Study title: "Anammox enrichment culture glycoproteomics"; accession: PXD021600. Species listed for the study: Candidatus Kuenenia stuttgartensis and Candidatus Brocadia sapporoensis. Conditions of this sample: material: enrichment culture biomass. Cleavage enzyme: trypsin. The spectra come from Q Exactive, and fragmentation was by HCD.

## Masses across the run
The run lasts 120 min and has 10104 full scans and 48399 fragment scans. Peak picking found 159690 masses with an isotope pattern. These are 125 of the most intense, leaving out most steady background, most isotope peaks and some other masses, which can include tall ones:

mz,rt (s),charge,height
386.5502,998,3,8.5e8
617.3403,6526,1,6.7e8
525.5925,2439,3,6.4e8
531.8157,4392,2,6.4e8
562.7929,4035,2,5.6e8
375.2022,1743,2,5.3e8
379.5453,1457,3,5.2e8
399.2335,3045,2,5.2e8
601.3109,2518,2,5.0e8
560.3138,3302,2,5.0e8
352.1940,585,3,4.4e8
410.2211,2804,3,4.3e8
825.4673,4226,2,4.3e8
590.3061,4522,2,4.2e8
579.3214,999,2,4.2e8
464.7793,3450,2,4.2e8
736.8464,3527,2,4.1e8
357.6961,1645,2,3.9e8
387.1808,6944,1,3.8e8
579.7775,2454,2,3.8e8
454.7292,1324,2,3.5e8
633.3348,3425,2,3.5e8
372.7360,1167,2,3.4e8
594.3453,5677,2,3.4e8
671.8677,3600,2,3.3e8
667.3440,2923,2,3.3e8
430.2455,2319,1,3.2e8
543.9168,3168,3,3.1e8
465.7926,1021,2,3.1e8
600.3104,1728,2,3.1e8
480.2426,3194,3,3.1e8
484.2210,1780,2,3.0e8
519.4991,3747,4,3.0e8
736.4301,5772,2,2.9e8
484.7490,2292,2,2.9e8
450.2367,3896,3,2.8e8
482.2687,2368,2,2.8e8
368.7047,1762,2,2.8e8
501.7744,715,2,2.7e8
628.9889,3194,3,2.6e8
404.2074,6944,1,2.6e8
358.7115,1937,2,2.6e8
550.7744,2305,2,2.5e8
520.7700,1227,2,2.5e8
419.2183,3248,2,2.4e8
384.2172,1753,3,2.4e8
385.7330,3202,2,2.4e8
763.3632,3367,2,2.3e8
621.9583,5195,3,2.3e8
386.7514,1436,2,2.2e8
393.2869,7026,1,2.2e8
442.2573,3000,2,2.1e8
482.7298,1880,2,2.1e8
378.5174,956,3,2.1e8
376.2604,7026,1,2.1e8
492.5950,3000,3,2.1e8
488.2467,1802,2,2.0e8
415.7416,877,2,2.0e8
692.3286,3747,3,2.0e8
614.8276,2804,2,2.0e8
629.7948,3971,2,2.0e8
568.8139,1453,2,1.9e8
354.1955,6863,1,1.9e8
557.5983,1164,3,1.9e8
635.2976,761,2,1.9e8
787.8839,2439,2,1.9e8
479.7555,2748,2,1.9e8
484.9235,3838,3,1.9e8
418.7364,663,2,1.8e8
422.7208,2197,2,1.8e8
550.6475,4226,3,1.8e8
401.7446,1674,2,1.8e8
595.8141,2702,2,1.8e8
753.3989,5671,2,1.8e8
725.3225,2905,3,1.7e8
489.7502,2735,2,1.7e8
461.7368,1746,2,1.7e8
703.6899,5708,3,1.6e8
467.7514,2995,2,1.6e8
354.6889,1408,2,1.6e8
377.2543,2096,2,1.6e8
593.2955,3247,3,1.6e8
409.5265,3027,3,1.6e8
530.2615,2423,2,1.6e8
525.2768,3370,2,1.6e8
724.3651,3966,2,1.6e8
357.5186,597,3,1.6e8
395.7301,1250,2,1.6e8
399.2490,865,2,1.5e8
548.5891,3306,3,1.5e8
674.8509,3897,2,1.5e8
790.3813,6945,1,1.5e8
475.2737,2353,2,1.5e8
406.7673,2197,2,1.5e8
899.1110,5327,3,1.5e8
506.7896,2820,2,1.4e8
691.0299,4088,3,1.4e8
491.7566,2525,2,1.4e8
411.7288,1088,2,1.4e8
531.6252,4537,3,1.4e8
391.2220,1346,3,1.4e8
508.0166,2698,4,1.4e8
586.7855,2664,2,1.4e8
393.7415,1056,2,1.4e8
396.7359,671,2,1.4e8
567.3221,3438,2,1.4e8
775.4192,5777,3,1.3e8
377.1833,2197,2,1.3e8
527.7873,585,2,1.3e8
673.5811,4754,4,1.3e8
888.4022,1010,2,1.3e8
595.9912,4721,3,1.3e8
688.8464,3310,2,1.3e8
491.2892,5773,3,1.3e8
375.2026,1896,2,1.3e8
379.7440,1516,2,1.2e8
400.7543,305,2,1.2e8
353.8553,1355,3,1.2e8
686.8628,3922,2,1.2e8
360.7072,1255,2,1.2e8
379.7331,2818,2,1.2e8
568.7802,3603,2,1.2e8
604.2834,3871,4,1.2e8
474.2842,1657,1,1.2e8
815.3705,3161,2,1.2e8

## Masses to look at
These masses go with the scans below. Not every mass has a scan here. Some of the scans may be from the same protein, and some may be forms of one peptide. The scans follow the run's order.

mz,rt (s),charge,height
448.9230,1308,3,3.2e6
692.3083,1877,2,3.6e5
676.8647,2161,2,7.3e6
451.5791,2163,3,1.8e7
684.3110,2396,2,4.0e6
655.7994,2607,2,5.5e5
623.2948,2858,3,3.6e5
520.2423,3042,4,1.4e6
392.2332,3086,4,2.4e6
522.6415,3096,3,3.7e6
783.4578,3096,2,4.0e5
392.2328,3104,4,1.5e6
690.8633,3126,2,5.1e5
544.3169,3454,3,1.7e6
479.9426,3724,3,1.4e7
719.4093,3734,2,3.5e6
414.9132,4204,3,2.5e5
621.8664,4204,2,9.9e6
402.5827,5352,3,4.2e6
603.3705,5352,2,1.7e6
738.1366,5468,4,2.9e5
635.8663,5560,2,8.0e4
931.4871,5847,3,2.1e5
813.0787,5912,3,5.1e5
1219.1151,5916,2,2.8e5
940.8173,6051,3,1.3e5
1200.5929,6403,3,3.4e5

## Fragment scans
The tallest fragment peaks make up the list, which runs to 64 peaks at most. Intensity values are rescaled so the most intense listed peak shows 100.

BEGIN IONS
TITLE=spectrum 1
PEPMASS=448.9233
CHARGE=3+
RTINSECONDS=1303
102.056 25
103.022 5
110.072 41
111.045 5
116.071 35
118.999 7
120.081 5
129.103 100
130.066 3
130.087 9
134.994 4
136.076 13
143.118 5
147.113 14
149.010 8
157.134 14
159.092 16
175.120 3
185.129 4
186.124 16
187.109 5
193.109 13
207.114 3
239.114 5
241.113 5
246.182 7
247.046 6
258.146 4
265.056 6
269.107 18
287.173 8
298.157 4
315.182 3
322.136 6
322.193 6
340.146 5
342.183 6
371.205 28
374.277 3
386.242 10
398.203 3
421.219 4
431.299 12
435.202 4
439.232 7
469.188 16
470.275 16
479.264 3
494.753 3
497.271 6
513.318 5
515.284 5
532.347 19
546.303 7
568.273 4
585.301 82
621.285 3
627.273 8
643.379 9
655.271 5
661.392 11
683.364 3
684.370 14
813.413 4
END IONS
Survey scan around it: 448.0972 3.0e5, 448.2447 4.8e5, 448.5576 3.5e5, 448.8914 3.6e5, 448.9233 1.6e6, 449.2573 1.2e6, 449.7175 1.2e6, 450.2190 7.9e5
Annotation:
m/z 147.113: y1 +K
m/z 246.182: y2 +V
m/z 374.277: y3 +K
m/z 431.299: y4 +G
m/z 532.347: y5 +T
m/z 661.392: y6 +E
m/z 371.205: b3 +RVD
m/z 470.275: b4 +V
m/z 585.301: b5 +D
m/z 684.370: b6 +V
m/z 813.413: b7 +E
m/z 129.103: y1-H2O
m/z 130.087: y1-NH3
m/z 643.379: y6-H2O
m/z 322.193: y6-H2O^2
m/z 479.264: y9-NH3^2
m/z 568.273: b5-NH3
m/z 398.203: b7-H2O^2
m/z 287.173: internal TGK
m/z 386.242: internal TGKV
m/z 102.056: Imm-E
Hits: {"RVDVDVETGKVK": 0.99}
From: Formate--tetrahydrofolate ligase (ftsH, Q1PUK7, Kuenenia stuttgartiensis)

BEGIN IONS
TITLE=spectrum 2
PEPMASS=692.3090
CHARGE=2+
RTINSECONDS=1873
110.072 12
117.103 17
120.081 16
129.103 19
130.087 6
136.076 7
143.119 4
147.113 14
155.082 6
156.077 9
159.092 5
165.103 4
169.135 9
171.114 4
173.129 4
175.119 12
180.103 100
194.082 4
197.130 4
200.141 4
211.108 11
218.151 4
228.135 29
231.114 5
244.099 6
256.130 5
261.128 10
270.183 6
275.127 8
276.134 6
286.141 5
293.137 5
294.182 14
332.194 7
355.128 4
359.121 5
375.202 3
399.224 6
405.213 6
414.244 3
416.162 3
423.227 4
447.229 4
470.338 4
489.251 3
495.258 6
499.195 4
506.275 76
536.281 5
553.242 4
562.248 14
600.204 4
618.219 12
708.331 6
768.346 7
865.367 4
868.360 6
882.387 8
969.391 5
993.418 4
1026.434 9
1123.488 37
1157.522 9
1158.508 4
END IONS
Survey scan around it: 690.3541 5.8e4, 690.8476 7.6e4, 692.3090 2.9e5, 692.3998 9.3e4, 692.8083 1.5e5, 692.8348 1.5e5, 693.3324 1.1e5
Annotation:
m/z 175.119: y1 +R
m/z 506.275: y4 +PAY
m/z 708.331: y6 +SD
m/z 868.360: y7 +C[+57.0215]
m/z 1026.434: y9 +GT
m/z 1123.488: y10 +P
m/z 562.248: y10^2
m/z 261.128: b2 +LM[+15.9949]
m/z 489.251: y4-NH3
m/z 553.242: y10-H2O^2
m/z 197.130: b2-CH4SO
m/z 294.182: b3-CH4SO
m/z 256.130: internal PGT
m/z 416.162: internal PGTC[+57.0215]
m/z 618.219: internal PGTC[+57.0215]SD
m/z 136.076: Imm-Y
Hits: {"LM[+15.9949]PGTC[+57.0215]SDPAYR": 0.99}
From: Formate--tetrahydrofolate ligase (ftsH, Q1PUK7, Kuenenia stuttgartiensis)
Looks chimeric with: VQFQNGSEYNAK (2+), giving y1 147.113, y2 218.151, b2 228.135, y3 332.194, b3 375.202, y4 495.258, y10 1157.522

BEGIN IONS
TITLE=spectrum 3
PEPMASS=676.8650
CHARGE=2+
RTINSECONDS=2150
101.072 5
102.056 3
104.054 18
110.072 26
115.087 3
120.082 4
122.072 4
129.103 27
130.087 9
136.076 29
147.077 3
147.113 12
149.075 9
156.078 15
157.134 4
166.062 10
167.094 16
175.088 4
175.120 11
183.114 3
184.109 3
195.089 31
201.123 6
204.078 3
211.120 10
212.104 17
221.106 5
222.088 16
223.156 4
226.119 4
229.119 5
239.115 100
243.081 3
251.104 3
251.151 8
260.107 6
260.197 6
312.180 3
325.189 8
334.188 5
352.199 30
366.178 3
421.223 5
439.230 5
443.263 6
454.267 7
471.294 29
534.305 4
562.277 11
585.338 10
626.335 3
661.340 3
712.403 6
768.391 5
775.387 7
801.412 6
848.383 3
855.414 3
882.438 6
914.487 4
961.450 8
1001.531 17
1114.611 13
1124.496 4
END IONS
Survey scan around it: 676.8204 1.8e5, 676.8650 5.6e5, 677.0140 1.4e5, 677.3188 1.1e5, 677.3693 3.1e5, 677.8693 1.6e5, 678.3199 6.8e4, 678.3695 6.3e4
Annotation:
m/z 147.113: y1 +K
m/z 260.197: y2 +I
m/z 471.294: y4 +PN
m/z 585.338: y5 +N
m/z 801.412: y7 +TD
m/z 914.487: y8 +L
m/z 1001.531: y9 +S
m/z 1114.611: y10 +L
m/z 626.335: y11^2 +H
m/z 239.115: b2 +TH
m/z 352.199: b3 +L
m/z 439.230: b4 +S
m/z 768.391: b7 +LTD
m/z 882.438: b8 +N
m/z 129.103: y1-H2O
m/z 130.087: y1-NH3
m/z 454.267: y4-NH3
m/z 221.106: b2-H2O
m/z 334.188: b3-H2O
m/z 421.223: b4-H2O
m/z 534.305: b5-H2O
m/z 211.120: a2
m/z 183.114: internal LS-H2O
m/z 184.109: internal NP-CO
m/z 201.123: internal LS
m/z 212.104: internal NP
m/z 223.156: internal HL-CO
m/z 251.151: internal HL
m/z 325.189: internal PNI
m/z 110.072: Imm-H
Hits: {"THLSLTDNPNIK": 0.99}
From: Formate--tetrahydrofolate ligase (ftsH, Q1PUK7, Kuenenia stuttgartiensis)

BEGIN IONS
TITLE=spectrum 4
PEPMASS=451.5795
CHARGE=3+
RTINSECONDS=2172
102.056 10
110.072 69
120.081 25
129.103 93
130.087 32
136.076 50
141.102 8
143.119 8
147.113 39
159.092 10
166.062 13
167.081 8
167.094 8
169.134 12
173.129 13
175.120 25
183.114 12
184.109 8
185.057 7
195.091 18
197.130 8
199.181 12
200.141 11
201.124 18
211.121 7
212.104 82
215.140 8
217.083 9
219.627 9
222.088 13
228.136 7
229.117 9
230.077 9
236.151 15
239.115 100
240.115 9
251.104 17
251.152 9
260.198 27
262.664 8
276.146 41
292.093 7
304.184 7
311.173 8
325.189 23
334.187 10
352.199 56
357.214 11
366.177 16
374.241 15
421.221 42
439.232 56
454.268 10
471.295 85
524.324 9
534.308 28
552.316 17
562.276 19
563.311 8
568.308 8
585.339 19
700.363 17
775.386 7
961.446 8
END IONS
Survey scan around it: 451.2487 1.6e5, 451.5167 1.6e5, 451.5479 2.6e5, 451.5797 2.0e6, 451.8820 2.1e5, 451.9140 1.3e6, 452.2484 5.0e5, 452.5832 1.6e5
Same neutral mass as scan 3, in a different charge state and at about the same time. Recurring here: that scan's b2, b3, b4, y1, y2, y4 and y5.
Annotation:
m/z 147.113: y1 +K
m/z 260.198: y2 +I
m/z 374.241: y3 +N
m/z 471.295: y4 +P
m/z 236.151: y4^2
m/z 585.339: y5 +N
m/z 700.363: y6 +D
m/z 239.115: b2 +TH
m/z 352.199: b3 +L
m/z 439.232: b4 +S
m/z 552.316: b5 +L
m/z 129.103: y1-H2O
m/z 130.087: y1-NH3
m/z 357.214: y3-NH3
m/z 454.268: y4-NH3
m/z 568.308: y5-NH3
m/z 334.187: b3-H2O
m/z 421.221: b4-H2O
m/z 534.308: b5-H2O
m/z 211.121: a2
m/z 524.324: a5
m/z 173.129: internal LS-CO
m/z 183.114: internal LS-H2O
m/z 184.109: internal NP-CO
m/z 197.130: internal LT-H2O
m/z 200.141: internal NI-CO
m/z 201.124: internal LS
m/z 212.104: internal NP
m/z 215.140: internal LT
m/z 217.083: internal TD
m/z 228.136: internal NI
m/z 230.077: internal DN
m/z 251.152: internal HL
m/z 325.189: internal PNI
m/z 110.072: Imm-H
Hits: {"THLSLTDNPNIK": 0.99}
From: Formate--tetrahydrofolate ligase (ftsH, Q1PUK7, Kuenenia stuttgartiensis)

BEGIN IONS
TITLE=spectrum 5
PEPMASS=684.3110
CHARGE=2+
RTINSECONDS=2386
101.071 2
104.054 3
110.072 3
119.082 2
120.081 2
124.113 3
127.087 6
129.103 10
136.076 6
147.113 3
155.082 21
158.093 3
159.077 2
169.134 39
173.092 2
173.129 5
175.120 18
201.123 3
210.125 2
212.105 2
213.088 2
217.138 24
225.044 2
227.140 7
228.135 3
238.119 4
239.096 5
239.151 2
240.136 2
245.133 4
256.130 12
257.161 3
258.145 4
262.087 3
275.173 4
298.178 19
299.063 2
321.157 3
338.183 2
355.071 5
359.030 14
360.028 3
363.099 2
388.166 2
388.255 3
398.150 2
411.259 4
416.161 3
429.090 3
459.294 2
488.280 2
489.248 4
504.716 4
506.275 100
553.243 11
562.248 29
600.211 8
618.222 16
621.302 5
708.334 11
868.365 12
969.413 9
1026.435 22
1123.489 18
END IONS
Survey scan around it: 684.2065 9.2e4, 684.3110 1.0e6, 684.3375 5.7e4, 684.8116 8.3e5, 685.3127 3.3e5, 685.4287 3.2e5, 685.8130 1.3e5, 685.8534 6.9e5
Compared with scan 2, this peptide measures about 16.00 Da lighter. Shared peaks include that scan's y1, y4, y6, y7, y9, y10 and y10^2. Shifted by that mass: scan 2's b2 to 245.133.
Annotation:
m/z 175.120: y1 +R
m/z 338.183: y2 +Y
m/z 506.275: y4 +PA
m/z 621.302: y5 +D
m/z 708.334: y6 +S
m/z 868.365: y7 +C[+57.0215]
m/z 969.413: y8 +T
m/z 1026.435: y9 +G
m/z 1123.489: y10 +P
m/z 562.248: y10^2
m/z 245.133: b2 +LM
m/z 158.093: y1-NH3
m/z 321.157: y2-NH3
m/z 489.248: y4-NH3
m/z 504.716: y9-H2O^2
m/z 553.243: y10-H2O^2
m/z 217.138: a2
m/z 127.087: internal PG-CO
m/z 155.082: internal PG
m/z 159.077: internal GT
m/z 213.088: internal DP
m/z 238.119: internal PGT-H2O
m/z 256.130: internal PGT
m/z 262.087: internal TC[+57.0215]
m/z 363.099: internal C[+57.0215]SD
m/z 416.161: internal PGTC[+57.0215]
m/z 618.222: internal PGTC[+57.0215]SD
m/z 104.054: Imm-M
m/z 136.076: Imm-Y
Hits: {"LMPGTC[+57.0215]SDPAYR": 0.99}
From: Formate--tetrahydrofolate ligase (ftsH, Q1PUK7, Kuenenia stuttgartiensis)

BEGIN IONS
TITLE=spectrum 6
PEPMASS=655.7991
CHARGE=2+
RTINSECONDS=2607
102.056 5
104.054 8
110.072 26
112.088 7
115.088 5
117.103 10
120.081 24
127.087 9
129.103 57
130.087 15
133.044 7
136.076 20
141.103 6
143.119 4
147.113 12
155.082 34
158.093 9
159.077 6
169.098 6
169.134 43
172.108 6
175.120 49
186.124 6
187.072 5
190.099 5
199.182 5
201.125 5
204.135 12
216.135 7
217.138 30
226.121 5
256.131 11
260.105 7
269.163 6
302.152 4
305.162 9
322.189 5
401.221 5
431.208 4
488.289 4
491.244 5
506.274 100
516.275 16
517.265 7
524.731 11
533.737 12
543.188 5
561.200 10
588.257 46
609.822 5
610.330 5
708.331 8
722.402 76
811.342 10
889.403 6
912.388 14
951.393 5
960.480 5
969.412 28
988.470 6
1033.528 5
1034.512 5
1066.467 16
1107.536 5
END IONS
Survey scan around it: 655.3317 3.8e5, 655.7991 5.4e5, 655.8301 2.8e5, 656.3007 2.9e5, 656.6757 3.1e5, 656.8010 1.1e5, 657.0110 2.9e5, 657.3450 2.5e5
Relative to scan 5, this peptide measures about 57.02 Da lighter. Shared peaks include scan 5's y1, y4 and y6. Shifted by that mass, divided by the ion's charge: that scan's y7 to 811.342, y8 to 912.388, y9 to 969.412, y10 to 1066.467, y10^2 to 533.737.
Annotation:
m/z 175.120: y1 +R
m/z 506.274: y4 +PAY
m/z 708.331: y6 +SD
m/z 811.342: y7 +C
m/z 912.388: y8 +T
m/z 969.412: y9 +G
m/z 1066.467: y10 +P
m/z 533.737: y10^2
m/z 158.093: y1-NH3
m/z 951.393: y9-H2O
m/z 524.731: y10-H2O^2
m/z 217.138: a2
m/z 256.131: internal PGT
m/z 561.200: internal PGTCSD
m/z 104.054: Imm-M
m/z 112.088: Imm-R-NH3
m/z 136.076: Imm-Y
Hits: {"LMPGTCSDPAYR": 0.99}
From: Formate--tetrahydrofolate ligase (ftsH, Q1PUK7, Kuenenia stuttgartiensis)

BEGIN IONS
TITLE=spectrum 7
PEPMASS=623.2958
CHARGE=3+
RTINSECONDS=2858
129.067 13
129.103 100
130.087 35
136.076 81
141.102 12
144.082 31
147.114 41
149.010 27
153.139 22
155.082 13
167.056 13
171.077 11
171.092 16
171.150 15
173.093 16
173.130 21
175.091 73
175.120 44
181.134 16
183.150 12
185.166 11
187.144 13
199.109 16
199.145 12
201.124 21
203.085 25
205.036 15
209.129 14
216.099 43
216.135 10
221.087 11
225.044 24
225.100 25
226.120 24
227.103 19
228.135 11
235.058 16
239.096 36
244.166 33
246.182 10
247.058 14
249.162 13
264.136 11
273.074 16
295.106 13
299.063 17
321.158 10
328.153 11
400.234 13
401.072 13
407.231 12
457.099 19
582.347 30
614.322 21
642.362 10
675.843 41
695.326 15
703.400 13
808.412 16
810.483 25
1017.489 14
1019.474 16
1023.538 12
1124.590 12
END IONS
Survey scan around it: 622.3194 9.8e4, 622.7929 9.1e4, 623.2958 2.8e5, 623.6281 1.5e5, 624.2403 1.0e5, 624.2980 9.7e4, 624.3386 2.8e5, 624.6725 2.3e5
Annotation:
m/z 147.114: y1 +K
m/z 246.182: y2 +V
m/z 695.326: y6
m/z 808.412: y7 +L
m/z 1023.538: y9 +SK
m/z 1124.590: y10 +T
m/z 675.843: y12^2 +PE
m/z 203.085: b2 +AM
m/z 129.103: y1-H2O
m/z 130.087: y1-NH3
m/z 175.091: a2
m/z 328.153: internal PET
Hits: {"AMEADPETSKLGTC[+57.0215]MVK": 0.99}
From: Formate--tetrahydrofolate ligase (ftsH, Q1PUK7, Kuenenia stuttgartiensis)

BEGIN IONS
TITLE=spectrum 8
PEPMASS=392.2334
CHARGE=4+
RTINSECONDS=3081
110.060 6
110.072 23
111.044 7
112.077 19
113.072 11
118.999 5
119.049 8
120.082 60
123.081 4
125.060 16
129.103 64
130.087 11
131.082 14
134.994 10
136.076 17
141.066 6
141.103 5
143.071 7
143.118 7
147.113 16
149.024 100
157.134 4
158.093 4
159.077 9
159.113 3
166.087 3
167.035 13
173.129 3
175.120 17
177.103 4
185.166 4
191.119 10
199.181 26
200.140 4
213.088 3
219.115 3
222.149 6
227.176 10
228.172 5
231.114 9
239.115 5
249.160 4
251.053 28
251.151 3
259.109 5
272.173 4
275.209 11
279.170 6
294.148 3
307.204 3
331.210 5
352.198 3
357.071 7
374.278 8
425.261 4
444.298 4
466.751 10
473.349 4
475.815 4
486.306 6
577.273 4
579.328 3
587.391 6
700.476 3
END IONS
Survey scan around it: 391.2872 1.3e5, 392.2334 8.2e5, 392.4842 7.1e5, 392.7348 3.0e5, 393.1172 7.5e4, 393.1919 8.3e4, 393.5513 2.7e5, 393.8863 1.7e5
Annotation:
m/z 147.113: y1 +K
m/z 275.209: y2 +K
m/z 374.278: y3 +V
m/z 473.349: y4 +V
m/z 587.391: y5 +N
m/z 700.476: y6 +I
m/z 475.815: y8^2 +HL
m/z 159.077: b2 +GT
m/z 129.103: y1-H2O
m/z 130.087: y1-NH3
m/z 141.066: b2-H2O
m/z 131.082: a2
m/z 110.072: Imm-H
Hits: {"GTENLTHLINVVKK": 0.99}
From: Formate--tetrahydrofolate ligase (ftsH, Q1PUK7, Kuenenia stuttgartiensis)

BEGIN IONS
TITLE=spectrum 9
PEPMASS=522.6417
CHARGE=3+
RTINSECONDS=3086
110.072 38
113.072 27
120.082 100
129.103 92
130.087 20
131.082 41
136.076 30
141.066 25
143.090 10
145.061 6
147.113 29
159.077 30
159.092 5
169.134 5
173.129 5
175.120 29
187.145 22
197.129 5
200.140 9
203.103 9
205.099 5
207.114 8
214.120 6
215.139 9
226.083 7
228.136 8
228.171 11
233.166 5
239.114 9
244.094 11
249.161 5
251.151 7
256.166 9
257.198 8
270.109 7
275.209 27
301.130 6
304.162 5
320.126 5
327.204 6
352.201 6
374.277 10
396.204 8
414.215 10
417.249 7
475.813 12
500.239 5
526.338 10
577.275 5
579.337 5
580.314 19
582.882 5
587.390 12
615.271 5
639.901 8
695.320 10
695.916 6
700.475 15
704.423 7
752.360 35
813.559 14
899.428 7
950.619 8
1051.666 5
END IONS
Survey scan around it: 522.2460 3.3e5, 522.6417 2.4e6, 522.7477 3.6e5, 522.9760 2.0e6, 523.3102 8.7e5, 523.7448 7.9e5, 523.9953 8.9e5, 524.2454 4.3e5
The same neutral mass as scan 8, at another charge and at about the same time. Shared peaks include that scan's b2, y1, y2, y3, y5, y6 and y8^2.
Annotation:
m/z 147.113: y1 +K
m/z 275.209: y2 +K
m/z 374.277: y3 +V
m/z 587.390: y5 +NV
m/z 700.475: y6 +I
m/z 813.559: y7 +L
m/z 950.619: y8 +H
m/z 475.813: y8^2
m/z 1051.666: y9 +T
m/z 526.338: y9^2
m/z 582.882: y10^2 +L
m/z 639.901: y11^2 +N
m/z 704.423: y12^2 +E
m/z 159.077: b2 +GT
m/z 129.103: y1-H2O
m/z 130.087: y1-NH3
m/z 257.198: y2-H2O
m/z 695.916: y12-NH3^2
m/z 141.066: b2-H2O
m/z 270.109: b3-H2O
m/z 131.082: a2
m/z 327.204: internal INV
m/z 352.201: internal LTH
m/z 110.072: Imm-H
Hits: {"GTENLTHLINVVKK": 0.99}
From: Formate--tetrahydrofolate ligase (ftsH, Q1PUK7, Kuenenia stuttgartiensis)

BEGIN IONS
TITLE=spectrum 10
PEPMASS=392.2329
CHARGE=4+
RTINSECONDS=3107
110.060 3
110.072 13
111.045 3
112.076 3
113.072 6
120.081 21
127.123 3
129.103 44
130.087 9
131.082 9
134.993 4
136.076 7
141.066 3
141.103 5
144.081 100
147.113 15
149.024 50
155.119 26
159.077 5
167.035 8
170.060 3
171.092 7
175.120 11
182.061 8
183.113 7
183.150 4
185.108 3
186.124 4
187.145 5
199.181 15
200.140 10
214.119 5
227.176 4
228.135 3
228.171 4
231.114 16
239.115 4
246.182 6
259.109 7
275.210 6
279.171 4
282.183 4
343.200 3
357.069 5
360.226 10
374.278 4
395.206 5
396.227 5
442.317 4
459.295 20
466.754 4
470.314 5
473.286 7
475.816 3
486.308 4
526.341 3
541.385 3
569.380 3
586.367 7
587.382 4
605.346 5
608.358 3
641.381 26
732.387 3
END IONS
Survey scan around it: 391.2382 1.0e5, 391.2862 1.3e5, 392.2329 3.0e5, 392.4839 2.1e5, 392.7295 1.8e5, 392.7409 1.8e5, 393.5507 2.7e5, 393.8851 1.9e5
Same neutral mass as scan 9, at another charge and at about the same time. Recurring here: scan 9's b2, y1, y2, y3, y5, y8^2 and y9^2.
Annotation:
m/z 147.113: y1 +K
m/z 275.210: y2 +K
m/z 374.278: y3 +V
m/z 587.382: y5 +NV
m/z 475.816: y8^2 +HLI
m/z 526.341: y9^2 +T
m/z 159.077: b2 +GT
m/z 129.103: y1-H2O
m/z 130.087: y1-NH3
m/z 141.066: b2-H2O
m/z 131.082: a2
m/z 110.072: Imm-H
Hits: {"GTENLTHLINVVKK": 0.90}
From: Formate--tetrahydrofolate ligase (ftsH, Q1PUK7, Kuenenia stuttgartiensis)

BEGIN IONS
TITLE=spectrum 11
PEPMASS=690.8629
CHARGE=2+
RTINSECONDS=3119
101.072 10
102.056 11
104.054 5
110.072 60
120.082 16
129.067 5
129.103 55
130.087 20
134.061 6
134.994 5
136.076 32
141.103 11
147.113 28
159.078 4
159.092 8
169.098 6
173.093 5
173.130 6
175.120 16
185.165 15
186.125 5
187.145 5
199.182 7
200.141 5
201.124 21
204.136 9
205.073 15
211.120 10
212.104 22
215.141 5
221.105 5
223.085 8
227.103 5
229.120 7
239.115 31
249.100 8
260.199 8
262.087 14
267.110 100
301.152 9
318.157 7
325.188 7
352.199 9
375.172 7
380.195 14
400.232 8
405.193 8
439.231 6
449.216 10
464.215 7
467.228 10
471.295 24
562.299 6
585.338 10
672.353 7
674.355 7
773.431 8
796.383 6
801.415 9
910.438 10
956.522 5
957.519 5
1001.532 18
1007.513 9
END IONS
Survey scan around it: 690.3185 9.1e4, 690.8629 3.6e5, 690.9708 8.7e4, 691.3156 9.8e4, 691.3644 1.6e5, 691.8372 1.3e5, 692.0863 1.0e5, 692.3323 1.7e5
Against scan 4, this peptide measures about 27.99 Da heavier. Recurring here: that scan's y1, y2, y4 and y5. Shifted by that mass: that scan's b2 to 267.110, b3 to 380.195, b4 to 467.228.
Annotation:
m/z 147.113: y1 +K
m/z 260.199: y2 +I
m/z 471.295: y4 +PN
m/z 585.338: y5 +N
m/z 801.415: y7 +TD
m/z 1001.532: y9 +SL
m/z 267.110: b2 +[+27.9949]-TH
m/z 380.195: b3 +L
m/z 467.228: b4 +S
m/z 796.383: b7 +LTD
m/z 910.438: b8 +N
m/z 129.103: y1-H2O
m/z 130.087: y1-NH3
m/z 249.100: b2-H2O
m/z 449.216: b4-H2O
m/z 562.299: b5-H2O
m/z 102.056: a1
m/z 239.115: a2
m/z 352.199: a3
m/z 439.231: a4
m/z 173.130: internal LS-CO
m/z 187.145: internal LT-CO
m/z 201.124: internal LS
m/z 212.104: internal NP
m/z 215.141: internal LT
m/z 325.188: internal PNI
m/z 110.072: Imm-H
Hits: {"[+27.9949]-THLSLTDNPNIK": 0.85}
From: Formate--tetrahydrofolate ligase (ftsH, Q1PUK7, Kuenenia stuttgartiensis)

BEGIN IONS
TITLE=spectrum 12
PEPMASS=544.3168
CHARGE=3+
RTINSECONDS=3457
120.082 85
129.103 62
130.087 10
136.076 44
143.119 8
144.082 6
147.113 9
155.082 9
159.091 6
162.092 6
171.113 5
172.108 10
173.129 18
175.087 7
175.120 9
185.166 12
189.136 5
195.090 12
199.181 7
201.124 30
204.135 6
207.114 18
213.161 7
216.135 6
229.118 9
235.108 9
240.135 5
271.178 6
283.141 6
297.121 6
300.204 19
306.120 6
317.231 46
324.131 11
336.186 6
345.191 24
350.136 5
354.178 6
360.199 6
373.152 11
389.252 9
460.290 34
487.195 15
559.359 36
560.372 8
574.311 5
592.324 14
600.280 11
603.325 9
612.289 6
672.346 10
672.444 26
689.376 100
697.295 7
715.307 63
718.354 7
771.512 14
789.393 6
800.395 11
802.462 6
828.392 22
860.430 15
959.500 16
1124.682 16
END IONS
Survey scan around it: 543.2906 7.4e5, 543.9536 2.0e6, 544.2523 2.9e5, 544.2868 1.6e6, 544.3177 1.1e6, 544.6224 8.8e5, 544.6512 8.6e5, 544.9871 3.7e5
Annotation:
m/z 189.136: y1 +R[+14.0157]
m/z 389.252: y3 +TV
m/z 460.290: y4 +A
m/z 559.359: y5 +V
m/z 672.444: y6 +L
m/z 771.512: y7 +V
m/z 1124.682: y11
m/z 235.108: b2 +FS
m/z 718.354: b7
m/z 789.393: b8 +A
m/z 860.430: b9 +A
m/z 959.500: b10 +V
m/z 172.108: y1-NH3
m/z 271.178: y2-NH3
m/z 207.114: a2
m/z 283.141: internal PNA
m/z 354.178: internal PNAA
m/z 120.082: Imm-F
Hits: {"FSGSKPNAAVLVATVR[+14.0157]": 0.90}
From: Formate--tetrahydrofolate ligase (ftsH, Q1PUK7, Kuenenia stuttgartiensis)

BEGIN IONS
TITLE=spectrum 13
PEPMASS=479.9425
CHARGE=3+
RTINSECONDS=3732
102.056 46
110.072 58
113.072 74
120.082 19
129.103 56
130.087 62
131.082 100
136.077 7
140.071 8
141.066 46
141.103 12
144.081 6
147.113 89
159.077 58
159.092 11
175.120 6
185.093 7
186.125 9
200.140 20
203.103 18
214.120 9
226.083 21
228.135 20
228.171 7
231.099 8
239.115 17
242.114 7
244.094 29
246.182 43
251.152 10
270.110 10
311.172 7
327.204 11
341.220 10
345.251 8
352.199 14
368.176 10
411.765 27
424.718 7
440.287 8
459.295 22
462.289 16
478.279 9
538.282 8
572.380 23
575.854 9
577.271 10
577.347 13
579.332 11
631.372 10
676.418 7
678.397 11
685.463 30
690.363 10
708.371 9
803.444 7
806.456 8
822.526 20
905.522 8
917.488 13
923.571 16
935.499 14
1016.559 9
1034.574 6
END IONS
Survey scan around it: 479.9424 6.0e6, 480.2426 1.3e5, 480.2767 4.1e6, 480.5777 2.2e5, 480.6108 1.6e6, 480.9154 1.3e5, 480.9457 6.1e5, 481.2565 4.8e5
Against scan 10, this peptide measures about 128.10 Da lighter. Shared peaks include scan 10's b2 and y1. Moved by the same mass, divided by the ion's charge: that scan's y3 to 246.182 (y2 here), y5 to 459.295 (y4 here), y8^2 to 411.765 (y7^2 here), y9^2 to 462.289 (y8^2 here).
Annotation:
m/z 147.113: y1 +K
m/z 246.182: y2 +V
m/z 345.251: y3 +V
m/z 459.295: y4 +N
m/z 572.380: y5 +I
m/z 685.463: y6 +L
m/z 822.526: y7 +H
m/z 411.765: y7^2
m/z 923.571: y8 +T
m/z 462.289: y8^2
m/z 575.854: y10^2 +NL
m/z 159.077: b2 +GT
m/z 129.103: y1-H2O
m/z 130.087: y1-NH3
m/z 228.171: y2-H2O
m/z 631.372: y11-H2O^2
m/z 141.066: b2-H2O
m/z 270.110: b3-H2O
m/z 368.176: b7-H2O^2
m/z 424.718: b8-H2O^2
m/z 538.282: b10-H2O^2
m/z 131.082: a2
m/z 186.125: internal NV-CO
m/z 200.140: internal NL-CO
m/z 203.103: internal TE-CO
m/z 214.120: internal NV
m/z 226.083: internal EN-H2O
m/z 228.135: internal NL
m/z 231.099: internal TE
m/z 239.115: internal TH
m/z 244.094: internal EN
m/z 251.152: internal HL
m/z 327.204: internal INV
m/z 341.220: internal LIN
m/z 352.199: internal LTH
m/z 440.287: internal LINV
m/z 478.279: internal HLIN
m/z 102.056: Imm-E
m/z 110.072: Imm-H
Hits: {"GTENLTHLINVVK": 0.99}
From: Formate--tetrahydrofolate ligase (ftsH, Q1PUK7, Kuenenia stuttgartiensis)

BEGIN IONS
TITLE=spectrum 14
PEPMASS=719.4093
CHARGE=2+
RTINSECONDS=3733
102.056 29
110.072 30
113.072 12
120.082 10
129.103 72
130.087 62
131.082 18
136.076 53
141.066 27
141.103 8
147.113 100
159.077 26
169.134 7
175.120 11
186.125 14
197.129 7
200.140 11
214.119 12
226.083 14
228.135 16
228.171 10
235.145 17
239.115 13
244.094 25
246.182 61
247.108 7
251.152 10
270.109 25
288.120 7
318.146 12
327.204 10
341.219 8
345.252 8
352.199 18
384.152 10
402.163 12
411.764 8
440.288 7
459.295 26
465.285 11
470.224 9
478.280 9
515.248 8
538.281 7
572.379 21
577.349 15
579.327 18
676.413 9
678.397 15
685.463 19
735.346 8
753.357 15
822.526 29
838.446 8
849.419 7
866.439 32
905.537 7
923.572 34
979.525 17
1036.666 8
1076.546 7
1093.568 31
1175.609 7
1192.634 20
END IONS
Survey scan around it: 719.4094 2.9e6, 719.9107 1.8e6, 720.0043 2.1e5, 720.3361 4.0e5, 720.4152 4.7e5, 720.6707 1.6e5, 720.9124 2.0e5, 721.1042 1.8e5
Same neutral mass as scan 13, at another charge and at about the same time. The peaks in common include scan 13's y2, y3, y4, y5, y6, y7, y7^2 and y8.
Annotation:
m/z 147.113: y1 +K
m/z 246.182: y2 +V
m/z 345.252: y3 +V
m/z 459.295: y4 +N
m/z 572.379: y5 +I
m/z 685.463: y6 +L
m/z 822.526: y7 +H
m/z 411.764: y7^2
m/z 923.572: y8 +T
m/z 1036.666: y9 +L
m/z 159.077: b2 +GT
m/z 288.120: b3 +E
m/z 402.163: b4 +N
m/z 515.248: b5 +L
m/z 753.357: b7 +TH
m/z 866.439: b8 +L
m/z 979.525: b9 +I
m/z 1093.568: b10 +N
m/z 1192.634: b11 +V
m/z 129.103: y1-H2O
m/z 130.087: y1-NH3
m/z 228.171: y2-H2O
m/z 141.066: b2-H2O
m/z 270.109: b3-H2O
m/z 384.152: b4-H2O
m/z 735.346: b7-H2O
m/z 849.419: b8-NH3
m/z 1076.546: b10-NH3
m/z 538.281: b10-H2O^2
m/z 1175.609: b11-NH3
m/z 131.082: a2
m/z 838.446: a8
m/z 186.125: internal NV-CO
m/z 200.140: internal NL-CO
m/z 214.119: internal NV
m/z 226.083: internal EN-H2O
m/z 228.135: internal NL
m/z 239.115: internal TH
m/z 244.094: internal EN
m/z 251.152: internal HL
m/z 327.204: internal INV
m/z 341.219: internal LIN
m/z 352.199: internal LTH
m/z 440.288: internal LINV
m/z 465.285: internal LTHL
m/z 478.280: internal HLIN
m/z 102.056: Imm-E
m/z 110.072: Imm-H
Hits: {"GTENLTHLINVVK": 0.99}
From: Formate--tetrahydrofolate ligase (ftsH, Q1PUK7, Kuenenia stuttgartiensis)

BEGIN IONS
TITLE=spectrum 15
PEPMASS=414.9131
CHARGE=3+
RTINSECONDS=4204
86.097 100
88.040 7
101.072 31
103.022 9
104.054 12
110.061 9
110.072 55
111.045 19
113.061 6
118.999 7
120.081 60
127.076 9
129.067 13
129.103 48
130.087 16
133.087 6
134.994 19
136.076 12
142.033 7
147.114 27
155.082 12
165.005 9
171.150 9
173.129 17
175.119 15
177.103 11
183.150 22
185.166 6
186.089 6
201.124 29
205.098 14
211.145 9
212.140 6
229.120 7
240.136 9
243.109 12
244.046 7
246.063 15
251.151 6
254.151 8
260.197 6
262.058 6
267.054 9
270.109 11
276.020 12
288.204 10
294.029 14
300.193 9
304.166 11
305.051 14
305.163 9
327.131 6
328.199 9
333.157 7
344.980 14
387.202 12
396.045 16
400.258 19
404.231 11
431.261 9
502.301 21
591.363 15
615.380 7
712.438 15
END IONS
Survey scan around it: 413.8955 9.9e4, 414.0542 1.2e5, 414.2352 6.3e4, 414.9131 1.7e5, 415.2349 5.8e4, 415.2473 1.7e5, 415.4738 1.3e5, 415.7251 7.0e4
Annotation:
m/z 147.114: y1 +K
m/z 260.197: y2 +I
m/z 431.261: y4 +GN
m/z 502.301: y5 +A
m/z 615.380: y6 +I
m/z 712.438: y7 +P
m/z 129.067: b2 +GA
m/z 186.089: b3 +G
m/z 333.157: b4 +F
m/z 129.103: y1-H2O
m/z 130.087: y1-NH3
m/z 101.072: a2
m/z 305.163: a4
m/z 243.109: internal AGN
m/z 304.166: internal GFV
m/z 86.097: Imm-L/I
m/z 120.081: Imm-F
Hits: {"GAGFVVPIAGNIK": 0.99}
From: Formate--tetrahydrofolate ligase (ftsH, Q1PUK7, Kuenenia stuttgartiensis)

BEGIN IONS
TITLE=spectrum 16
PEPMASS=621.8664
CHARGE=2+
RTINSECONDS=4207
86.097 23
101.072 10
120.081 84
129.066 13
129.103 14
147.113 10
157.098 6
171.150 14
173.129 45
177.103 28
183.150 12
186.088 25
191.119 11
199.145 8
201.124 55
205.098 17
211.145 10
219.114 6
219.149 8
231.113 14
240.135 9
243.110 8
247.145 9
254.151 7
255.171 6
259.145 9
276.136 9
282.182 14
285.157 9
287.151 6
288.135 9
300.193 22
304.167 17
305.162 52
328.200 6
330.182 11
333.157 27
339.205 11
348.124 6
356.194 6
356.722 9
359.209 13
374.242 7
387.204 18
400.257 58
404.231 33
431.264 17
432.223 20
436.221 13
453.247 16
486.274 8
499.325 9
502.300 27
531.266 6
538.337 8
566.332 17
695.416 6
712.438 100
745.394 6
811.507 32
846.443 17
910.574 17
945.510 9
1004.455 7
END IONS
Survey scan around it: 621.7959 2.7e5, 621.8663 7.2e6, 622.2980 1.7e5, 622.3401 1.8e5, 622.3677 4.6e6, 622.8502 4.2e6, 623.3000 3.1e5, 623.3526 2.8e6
The same neutral mass as scan 15, in a different charge state and at about the same time. Recurring here: scan 15's b2, b3, b4, y1, y4, y5 and y7.
Annotation:
m/z 147.113: y1 +K
m/z 374.242: y3 +NI
m/z 431.264: y4 +G
m/z 502.300: y5 +A
m/z 712.438: y7 +PI
m/z 356.722: y7^2
m/z 811.507: y8 +V
m/z 910.574: y9 +V
m/z 129.066: b2 +GA
m/z 186.088: b3 +G
m/z 333.157: b4 +F
m/z 432.223: b5 +V
m/z 129.103: y1-H2O
m/z 695.416: y7-NH3
m/z 101.072: a2
m/z 305.162: a4
m/z 404.231: a5
m/z 243.110: internal AGN
m/z 276.136: internal AGF
m/z 282.182: internal PIA
m/z 285.157: internal GNI
m/z 304.167: internal GFV
m/z 339.205: internal PIAG
m/z 356.194: internal IAGN
m/z 453.247: internal PIAGN
m/z 566.332: internal PIAGNI
m/z 86.097: Imm-L/I
m/z 120.081: Imm-F
Hits: {"GAGFVVPIAGNIK": 0.99}
From: Formate--tetrahydrofolate ligase (ftsH, Q1PUK7, Kuenenia stuttgartiensis)

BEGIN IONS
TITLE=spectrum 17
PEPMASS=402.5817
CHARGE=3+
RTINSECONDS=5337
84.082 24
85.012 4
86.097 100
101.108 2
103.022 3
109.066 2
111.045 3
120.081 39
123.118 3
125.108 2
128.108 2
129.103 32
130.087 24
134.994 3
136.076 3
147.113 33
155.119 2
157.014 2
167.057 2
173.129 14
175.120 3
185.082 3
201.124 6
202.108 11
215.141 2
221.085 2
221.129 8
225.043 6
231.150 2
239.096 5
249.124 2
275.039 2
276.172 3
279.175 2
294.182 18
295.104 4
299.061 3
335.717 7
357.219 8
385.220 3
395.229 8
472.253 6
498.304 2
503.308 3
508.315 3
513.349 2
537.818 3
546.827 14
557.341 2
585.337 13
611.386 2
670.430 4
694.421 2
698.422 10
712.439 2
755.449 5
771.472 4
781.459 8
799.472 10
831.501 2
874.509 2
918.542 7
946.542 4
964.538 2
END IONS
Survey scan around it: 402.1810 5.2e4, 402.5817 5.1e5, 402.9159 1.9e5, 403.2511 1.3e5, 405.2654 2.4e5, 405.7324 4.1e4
Annotation:
m/z 147.113: y1 +K
m/z 294.182: y2 +F
m/z 395.229: y3 +T
m/z 508.315: y4 +L
m/z 503.308: y8^2
m/z 546.827: y9^2 +S
m/z 201.124: b2 +LS
m/z 585.337: b5 +IRD
m/z 698.422: b6 +I
m/z 129.103: y1-H2O
m/z 130.087: y1-NH3
m/z 276.172: y2-H2O
m/z 874.509: y7-H2O
m/z 537.818: y9-H2O^2
m/z 173.129: a2
m/z 557.341: a5
m/z 670.430: a6
m/z 215.141: internal LT
m/z 221.129: internal TF-CO
m/z 249.124: internal TF
m/z 385.220: internal IRD
m/z 472.253: internal SIRD
m/z 498.304: internal IRDI
m/z 84.082: Imm-K-NH3
m/z 86.097: Imm-L/I
m/z 101.108: Imm-K
m/z 120.081: Imm-F
Hits: {"LSIRDILTFK": 0.99}
From: Formate--tetrahydrofolate ligase (ftsH, Q1PUK7, Kuenenia stuttgartiensis)

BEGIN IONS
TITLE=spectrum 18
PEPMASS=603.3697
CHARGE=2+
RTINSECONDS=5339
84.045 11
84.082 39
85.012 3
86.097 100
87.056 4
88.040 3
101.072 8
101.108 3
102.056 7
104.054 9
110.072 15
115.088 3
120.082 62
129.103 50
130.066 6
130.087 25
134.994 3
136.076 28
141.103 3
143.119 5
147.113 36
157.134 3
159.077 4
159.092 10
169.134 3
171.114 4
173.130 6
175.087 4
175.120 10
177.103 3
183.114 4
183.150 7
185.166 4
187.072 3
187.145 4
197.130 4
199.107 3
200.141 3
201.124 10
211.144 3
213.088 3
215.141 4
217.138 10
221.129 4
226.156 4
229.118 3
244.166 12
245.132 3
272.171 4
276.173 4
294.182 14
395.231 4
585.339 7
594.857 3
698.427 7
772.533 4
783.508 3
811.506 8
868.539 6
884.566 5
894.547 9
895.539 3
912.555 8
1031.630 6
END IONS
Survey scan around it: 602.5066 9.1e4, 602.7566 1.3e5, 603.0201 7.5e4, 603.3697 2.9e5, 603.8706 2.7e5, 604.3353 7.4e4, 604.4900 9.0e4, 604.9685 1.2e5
The same neutral mass as scan 17, in a different charge state and at about the same time. Recurring here: that scan's b2, b5, b6, y1, y2 and y3.
Annotation:
m/z 147.113: y1 +K
m/z 294.182: y2 +F
m/z 395.231: y3 +T
m/z 201.124: b2 +LS
m/z 585.339: b5 +IRD
m/z 698.427: b6 +I
m/z 811.506: b7 +L
m/z 912.555: b8 +T
m/z 129.103: y1-H2O
m/z 130.087: y1-NH3
m/z 276.173: y2-H2O
m/z 183.114: b2-H2O
m/z 894.547: b8-H2O
m/z 173.130: a2
m/z 783.508: a7
m/z 884.566: a8
m/z 594.857: prec-NH3^2
m/z 187.145: internal LT-CO
m/z 197.130: internal LT-H2O
m/z 215.141: internal LT
m/z 229.118: internal DI
m/z 84.082: Imm-K-NH3
m/z 86.097: Imm-L/I
m/z 88.040: Imm-D
m/z 101.108: Imm-K
m/z 120.082: Imm-F
Hits: {"LSIRDILTFK": 0.99}
From: Formate--tetrahydrofolate ligase (ftsH, Q1PUK7, Kuenenia stuttgartiensis)

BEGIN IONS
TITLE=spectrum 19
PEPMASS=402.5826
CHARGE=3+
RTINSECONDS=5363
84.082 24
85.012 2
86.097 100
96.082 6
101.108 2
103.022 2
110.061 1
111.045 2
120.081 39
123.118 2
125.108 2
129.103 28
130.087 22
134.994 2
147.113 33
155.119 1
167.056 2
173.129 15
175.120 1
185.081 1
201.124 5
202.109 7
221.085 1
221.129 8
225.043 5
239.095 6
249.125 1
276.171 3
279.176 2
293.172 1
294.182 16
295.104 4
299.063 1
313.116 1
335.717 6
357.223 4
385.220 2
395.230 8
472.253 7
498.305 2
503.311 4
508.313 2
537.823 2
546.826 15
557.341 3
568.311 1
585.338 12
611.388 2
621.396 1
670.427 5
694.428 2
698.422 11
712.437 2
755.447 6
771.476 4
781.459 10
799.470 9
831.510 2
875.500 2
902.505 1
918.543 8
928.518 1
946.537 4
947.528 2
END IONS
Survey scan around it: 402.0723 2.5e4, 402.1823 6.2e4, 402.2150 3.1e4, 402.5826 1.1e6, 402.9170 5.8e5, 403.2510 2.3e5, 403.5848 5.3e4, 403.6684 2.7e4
The same neutral mass as scan 18, at another charge and at about the same time. The peaks in common include that scan's b2, b5, b6, y1, y2 and y3.
Annotation:
m/z 147.113: y1 +K
m/z 294.182: y2 +F
m/z 395.230: y3 +T
m/z 508.313: y4 +L
m/z 621.396: y5 +I
m/z 503.311: y8^2 +IRD
m/z 546.826: y9^2 +S
m/z 201.124: b2 +LS
m/z 585.338: b5 +IRD
m/z 293.172: b5^2
m/z 698.422: b6 +I
m/z 129.103: y1-H2O
m/z 130.087: y1-NH3
m/z 276.171: y2-H2O
m/z 875.500: y7-NH3
m/z 537.823: y9-H2O^2
m/z 568.311: b5-NH3
m/z 173.129: a2
m/z 557.341: a5
m/z 670.427: a6
m/z 221.129: internal TF-CO
m/z 249.125: internal TF
m/z 357.223: internal SIR
m/z 385.220: internal IRD
m/z 472.253: internal SIRD
m/z 498.305: internal IRDI
m/z 84.082: Imm-K-NH3
m/z 86.097: Imm-L/I
m/z 101.108: Imm-K
m/z 120.081: Imm-F
Hits: {"LSIRDILTFK": 0.99}
From: Formate--tetrahydrofolate ligase (ftsH, Q1PUK7, Kuenenia stuttgartiensis)

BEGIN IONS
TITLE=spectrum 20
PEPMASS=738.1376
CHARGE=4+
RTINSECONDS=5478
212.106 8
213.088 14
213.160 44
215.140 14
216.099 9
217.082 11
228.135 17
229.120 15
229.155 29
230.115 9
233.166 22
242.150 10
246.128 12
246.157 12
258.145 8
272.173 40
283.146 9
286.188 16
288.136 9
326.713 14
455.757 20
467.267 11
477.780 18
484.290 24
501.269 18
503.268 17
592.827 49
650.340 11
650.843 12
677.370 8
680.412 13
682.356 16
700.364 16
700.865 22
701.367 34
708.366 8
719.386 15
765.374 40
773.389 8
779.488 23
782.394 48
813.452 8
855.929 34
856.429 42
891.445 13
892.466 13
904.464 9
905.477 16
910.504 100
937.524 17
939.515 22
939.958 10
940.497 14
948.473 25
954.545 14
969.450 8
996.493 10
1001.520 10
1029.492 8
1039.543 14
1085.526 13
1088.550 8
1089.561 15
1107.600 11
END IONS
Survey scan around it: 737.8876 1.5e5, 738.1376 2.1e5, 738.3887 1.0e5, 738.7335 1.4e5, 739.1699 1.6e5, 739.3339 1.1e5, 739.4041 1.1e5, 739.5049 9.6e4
Annotation:
m/z 954.545: y8
m/z 477.780: y8^2
m/z 592.827: y10^2 +TE
m/z 650.340: y11^2 +D
m/z 700.865: y12^2 +T
m/z 782.394: y13^2 +Y
m/z 855.929: y14^2 +F
m/z 891.445: y15^2 +A
m/z 948.473: y16^2 +N
m/z 484.290: b5
m/z 680.412: b7 +PV
m/z 779.488: b8 +V
m/z 939.515: b9 +C[+57.0215]
m/z 937.524: y8-NH3
m/z 773.389: y13-H2O^2
m/z 939.958: y16-NH3^2
m/z 996.493: y17-NH3^2
m/z 467.267: b5-NH3
m/z 242.150: internal AGI
m/z 650.843: y11^2 M+1
m/z 701.367: y12^2 M+1
m/z 856.429: y14^2 M+1
Hits: {"KAGINPVVC[+57.0215]INAFYTDTEPEINAVRR at M+2": 0.90}
From: Formate--tetrahydrofolate ligase (ftsH, Q1PUK7, Kuenenia stuttgartiensis)

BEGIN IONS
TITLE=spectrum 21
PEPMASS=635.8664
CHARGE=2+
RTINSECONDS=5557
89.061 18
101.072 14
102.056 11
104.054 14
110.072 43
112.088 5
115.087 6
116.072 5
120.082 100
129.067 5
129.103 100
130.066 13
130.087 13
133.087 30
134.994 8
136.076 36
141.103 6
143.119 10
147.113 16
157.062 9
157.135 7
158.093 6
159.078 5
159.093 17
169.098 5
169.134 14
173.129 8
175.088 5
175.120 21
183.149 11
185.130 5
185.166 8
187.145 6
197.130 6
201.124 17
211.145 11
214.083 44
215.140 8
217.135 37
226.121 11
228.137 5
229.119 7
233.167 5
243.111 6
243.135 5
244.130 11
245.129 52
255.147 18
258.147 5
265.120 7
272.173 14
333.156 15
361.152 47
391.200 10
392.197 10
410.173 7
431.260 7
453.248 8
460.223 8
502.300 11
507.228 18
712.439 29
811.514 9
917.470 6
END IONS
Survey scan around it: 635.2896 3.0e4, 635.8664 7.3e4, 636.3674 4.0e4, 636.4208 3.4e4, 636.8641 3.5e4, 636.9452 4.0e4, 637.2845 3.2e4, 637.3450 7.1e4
Relative to scan 16, this peptide measures about 28.00 Da heavier. Shared peaks include scan 16's y1, y4, y5, y7 and y8. Moved by the same mass: that scan's b2 to 157.062, b3 to 214.083, b4 to 361.152, b5 to 460.223.
Annotation:
m/z 147.113: y1 +K
m/z 431.260: y4 +GNI
m/z 502.300: y5 +A
m/z 712.439: y7 +PI
m/z 811.514: y8 +V
m/z 157.062: b2 +[+27.9949]-GA
m/z 214.083: b3 +G
m/z 361.152: b4 +F
m/z 460.223: b5 +V
m/z 129.103: y1-H2O
m/z 130.087: y1-NH3
m/z 129.067: a2
m/z 333.156: a4
m/z 243.111: internal AGN
m/z 453.248: internal PIAGN
m/z 120.082: Imm-F
Hits: {"[+27.9949]-GAGFVVPIAGNIK": 0.90}
From: Formate--tetrahydrofolate ligase (ftsH, Q1PUK7, Kuenenia stuttgartiensis)

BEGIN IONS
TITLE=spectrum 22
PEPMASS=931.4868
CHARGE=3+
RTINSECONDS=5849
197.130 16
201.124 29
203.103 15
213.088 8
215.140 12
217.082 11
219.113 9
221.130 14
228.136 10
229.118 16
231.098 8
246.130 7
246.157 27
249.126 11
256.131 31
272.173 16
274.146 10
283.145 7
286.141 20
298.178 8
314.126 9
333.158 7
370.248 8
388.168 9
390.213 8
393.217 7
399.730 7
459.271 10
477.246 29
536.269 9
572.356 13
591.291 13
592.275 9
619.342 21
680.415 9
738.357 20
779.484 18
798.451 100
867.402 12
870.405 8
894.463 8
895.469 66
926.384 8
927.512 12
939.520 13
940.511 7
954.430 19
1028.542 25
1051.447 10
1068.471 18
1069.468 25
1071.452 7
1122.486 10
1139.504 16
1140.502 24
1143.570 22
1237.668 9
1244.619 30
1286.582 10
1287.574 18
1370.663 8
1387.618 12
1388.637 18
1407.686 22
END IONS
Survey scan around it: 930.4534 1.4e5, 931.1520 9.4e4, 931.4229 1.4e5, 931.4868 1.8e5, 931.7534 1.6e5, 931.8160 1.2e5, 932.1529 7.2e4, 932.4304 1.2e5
Annotation:
m/z 459.271: y4
m/z 572.356: y5 +I
m/z 798.451: y7 +PE
m/z 399.730: y7^2
m/z 1028.542: y9 +TE
m/z 1143.570: y10 +D
m/z 1244.619: y11 +T
m/z 1407.686: y12 +Y
m/z 370.248: b4
m/z 680.415: b7 +NPV
m/z 779.484: b8 +V
m/z 939.520: b9 +C[+57.0215]
m/z 1237.668: b12 +INA
m/z 619.342: b12^2
m/z 333.158: internal NAF
m/z 388.168: internal C[+57.0215]IN
Hits: {"KAGINPVVC[+57.0215]INAFYTDTEPEINAVR at M+1": 0.90}
From: Formate--tetrahydrofolate ligase (ftsH, Q1PUK7, Kuenenia stuttgartiensis)

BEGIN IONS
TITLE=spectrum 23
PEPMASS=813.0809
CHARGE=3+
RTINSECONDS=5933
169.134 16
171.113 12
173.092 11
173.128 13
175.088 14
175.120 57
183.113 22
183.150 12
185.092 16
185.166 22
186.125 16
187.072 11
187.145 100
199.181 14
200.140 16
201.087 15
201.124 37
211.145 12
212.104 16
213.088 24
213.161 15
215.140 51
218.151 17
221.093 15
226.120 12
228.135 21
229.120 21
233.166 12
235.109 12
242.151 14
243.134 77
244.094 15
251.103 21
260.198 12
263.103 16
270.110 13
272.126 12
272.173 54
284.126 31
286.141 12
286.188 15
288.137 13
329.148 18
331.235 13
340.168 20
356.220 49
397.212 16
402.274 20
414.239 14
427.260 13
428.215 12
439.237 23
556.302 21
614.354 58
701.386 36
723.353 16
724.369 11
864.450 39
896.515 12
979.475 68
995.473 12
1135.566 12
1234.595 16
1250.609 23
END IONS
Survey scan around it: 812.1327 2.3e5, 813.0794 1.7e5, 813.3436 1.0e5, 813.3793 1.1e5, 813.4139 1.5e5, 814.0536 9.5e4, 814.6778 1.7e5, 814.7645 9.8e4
Annotation:
m/z 218.151: y2 +AK
m/z 331.235: y3 +L
m/z 402.274: y4 +A
m/z 614.354: y6 +PD
m/z 701.386: y7 +S
m/z 864.450: y8 +Y
m/z 979.475: y9 +D
m/z 1135.566: y11 +GV
m/z 1250.609: y12 +D
m/z 243.134: b2 +IE
m/z 356.220: b3 +L
m/z 896.515: b8
m/z 200.140: y2-H2O
m/z 201.124: y2-NH3
m/z 215.140: a2
m/z 244.094: internal GAD
m/z 272.126: internal DGV
m/z 284.126: internal PDA
m/z 329.148: internal AEQ
m/z 397.212: internal PDAL
m/z 427.260: internal ELIA
m/z 428.215: internal AEQV
Hits: {"IELIAEQVYGADGVDYSPDALAK": 0.99}
From: Formate--tetrahydrofolate ligase (ftsH, Q1PUK7, Kuenenia stuttgartiensis)

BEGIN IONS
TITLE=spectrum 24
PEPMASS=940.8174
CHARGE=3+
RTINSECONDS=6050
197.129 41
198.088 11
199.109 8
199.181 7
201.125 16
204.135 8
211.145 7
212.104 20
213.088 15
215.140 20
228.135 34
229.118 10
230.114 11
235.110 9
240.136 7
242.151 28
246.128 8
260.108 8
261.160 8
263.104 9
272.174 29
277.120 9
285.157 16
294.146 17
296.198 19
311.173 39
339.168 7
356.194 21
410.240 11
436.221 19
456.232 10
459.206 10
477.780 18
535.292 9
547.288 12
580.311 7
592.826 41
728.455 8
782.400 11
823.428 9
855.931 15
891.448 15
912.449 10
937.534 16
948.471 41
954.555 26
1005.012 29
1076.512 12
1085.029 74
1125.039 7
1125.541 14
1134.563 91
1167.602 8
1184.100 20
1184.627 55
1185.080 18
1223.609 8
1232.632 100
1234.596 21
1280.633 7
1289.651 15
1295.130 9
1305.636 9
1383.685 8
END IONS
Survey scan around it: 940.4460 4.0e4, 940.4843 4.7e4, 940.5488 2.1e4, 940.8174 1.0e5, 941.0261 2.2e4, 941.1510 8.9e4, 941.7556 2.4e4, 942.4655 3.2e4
Annotation:
m/z 728.455: y6
m/z 954.555: y8 +PE
m/z 477.780: y8^2
m/z 592.826: y10^2 +TE
m/z 782.400: y13^2 +YTD
m/z 855.931: y14^2 +F
m/z 891.448: y15^2 +A
m/z 948.471: y16^2 +N
m/z 1005.012: y17^2 +I
m/z 1085.029: y18^2 +C[+57.0215]
m/z 1134.563: y19^2 +V
m/z 1184.100: y20^2 +V
m/z 1232.632: y21^2 +P
m/z 1289.651: y22^2 +N
m/z 242.151: b3 +AGI
m/z 356.194: b4 +N
m/z 937.534: y8-NH3
m/z 1383.685: y12-NH3
m/z 1076.512: y18-NH3^2
m/z 1223.609: y21-H2O^2
m/z 1280.633: y22-H2O^2
m/z 339.168: b4-NH3
m/z 436.221: b5-NH3
m/z 535.292: b6-NH3
m/z 197.129: internal PV
m/z 212.104: internal NP
m/z 228.135: internal IN
m/z 260.108: internal VC[+57.0215]
m/z 285.157: internal GIN
m/z 296.198: internal PVV
m/z 311.173: internal NPV
m/z 410.240: internal NPVV
m/z 456.232: internal PVVC[+57.0215]
m/z 459.206: internal C[+57.0215]INA
Hits: {"AGINPVVC[+57.0215]INAFYTDTEPEINAVRR at M+1": 0.99}
From: Formate--tetrahydrofolate ligase (ftsH, Q1PUK7, Kuenenia stuttgartiensis)

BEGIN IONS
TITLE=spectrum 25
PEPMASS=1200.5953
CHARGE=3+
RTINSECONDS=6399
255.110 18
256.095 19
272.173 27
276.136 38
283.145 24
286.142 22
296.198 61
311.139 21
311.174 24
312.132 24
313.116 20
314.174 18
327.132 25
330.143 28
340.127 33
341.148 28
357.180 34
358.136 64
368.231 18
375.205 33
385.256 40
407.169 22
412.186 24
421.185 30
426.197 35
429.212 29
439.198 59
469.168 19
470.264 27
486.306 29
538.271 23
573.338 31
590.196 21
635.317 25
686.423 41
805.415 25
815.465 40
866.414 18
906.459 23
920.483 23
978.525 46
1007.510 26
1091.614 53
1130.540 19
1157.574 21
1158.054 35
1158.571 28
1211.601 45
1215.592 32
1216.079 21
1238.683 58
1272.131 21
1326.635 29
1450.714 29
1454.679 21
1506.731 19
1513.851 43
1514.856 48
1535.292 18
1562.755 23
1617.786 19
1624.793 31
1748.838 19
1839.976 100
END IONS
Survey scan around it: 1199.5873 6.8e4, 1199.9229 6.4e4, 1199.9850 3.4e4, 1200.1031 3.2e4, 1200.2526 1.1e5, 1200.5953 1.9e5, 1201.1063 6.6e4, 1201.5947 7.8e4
Annotation:
m/z 385.256: y3 +PLR
m/z 486.306: y4 +T
m/z 573.338: y5 +S
m/z 686.423: y6 +L
m/z 815.465: y7 +E
m/z 978.525: y8 +Y
m/z 1091.614: y9 +L
m/z 1238.683: y10 +F
m/z 1513.851: y12 +FK
m/z 1839.976: y15 +PND
m/z 920.483: y15^2
m/z 1158.054: y19^2
m/z 1215.592: y20^2 +D
m/z 1272.131: y21^2 +I
m/z 1506.731: y26^2
m/z 358.136: b5
m/z 368.231: y3-NH3
m/z 1562.755: y27-NH3^2
m/z 340.127: b5-H2O
m/z 439.198: b6-H2O
m/z 330.143: a5
m/z 286.142: internal DAV
m/z 314.174: internal ELA
m/z 327.132: internal PND
m/z 341.148: internal EPN
m/z 357.180: internal GAVE
m/z 538.271: internal DFKF
m/z 1514.856: y12 M+1
Hits: {"GGDGAVELADAVIDAC[+57.0215]N[+0.9840]EPNDFKFLYELSTPLR at M+2": 0.70, "GGDGAVELADAVIDAC[+57.0215]NEPNDFKFLYELSTPLR at M+3": 0.20}
From: Formate--tetrahydrofolate ligase (ftsH, Q1PUK7, Kuenenia stuttgartiensis)

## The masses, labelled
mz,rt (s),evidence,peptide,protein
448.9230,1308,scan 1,RVDVDVETGKVK,ftsH
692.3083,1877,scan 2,LM[+15.9949]PGTC[+57.0215]SDPAYR,ftsH
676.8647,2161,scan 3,THLSLTDNPNIK,ftsH
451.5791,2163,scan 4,THLSLTDNPNIK,ftsH
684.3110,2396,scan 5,LMPGTC[+57.0215]SDPAYR,ftsH
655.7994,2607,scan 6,LMPGTCSDPAYR,ftsH
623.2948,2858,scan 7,AMEADPETSKLGTC[+57.0215]MVK,ftsH
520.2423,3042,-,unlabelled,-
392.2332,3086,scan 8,GTENLTHLINVVKK,ftsH
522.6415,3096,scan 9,GTENLTHLINVVKK,ftsH
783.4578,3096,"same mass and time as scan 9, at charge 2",GTENLTHLINVVKK,ftsH
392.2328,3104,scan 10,GTENLTHLINVVKK,ftsH
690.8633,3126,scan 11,[+27.9949]-THLSLTDNPNIK,ftsH
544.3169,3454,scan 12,FSGSKPNAAVLVATVR[+14.0157],ftsH
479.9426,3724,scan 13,GTENLTHLINVVK,ftsH
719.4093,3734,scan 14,GTENLTHLINVVK,ftsH
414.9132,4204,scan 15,GAGFVVPIAGNIK,ftsH
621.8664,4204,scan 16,GAGFVVPIAGNIK,ftsH
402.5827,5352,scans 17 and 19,LSIRDILTFK,ftsH
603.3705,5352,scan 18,LSIRDILTFK,ftsH
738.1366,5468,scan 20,KAGINPVVC[+57.0215]INAFYTDTEPEINAVRR at M+2,ftsH
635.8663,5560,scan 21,[+27.9949]-GAGFVVPIAGNIK,ftsH
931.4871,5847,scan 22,KAGINPVVC[+57.0215]INAFYTDTEPEINAVR at M+1,ftsH
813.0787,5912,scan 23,IELIAEQVYGADGVDYSPDALAK,ftsH
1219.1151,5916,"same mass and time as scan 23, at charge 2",IELIAEQVYGADGVDYSPDALAK,ftsH
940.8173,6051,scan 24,AGINPVVC[+57.0215]INAFYTDTEPEINAVRR at M+1,ftsH
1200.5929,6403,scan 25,GGDGAVELADAVIDAC[+57.0215]N[+0.9840]EPNDFKFLYELSTPLR at M+2 (uncertain),ftsH

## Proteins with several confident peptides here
- Scans 1, 2, 3, 4, 5, 6, 7, 8, 9, 10, 11, 12, 13, 14, 15, 16, 17, 18, 19, 20, 21, 22, 23, 24 and 25: 14 peptides of Formate--tetrahydrofolate ligase (ftsH, Q1PUK7, Kuenenia stuttgartiensis). These scans cover residues 339-354, 386-424, 442-474, 477-499, 502-530 and 538-584 of its 587 residues.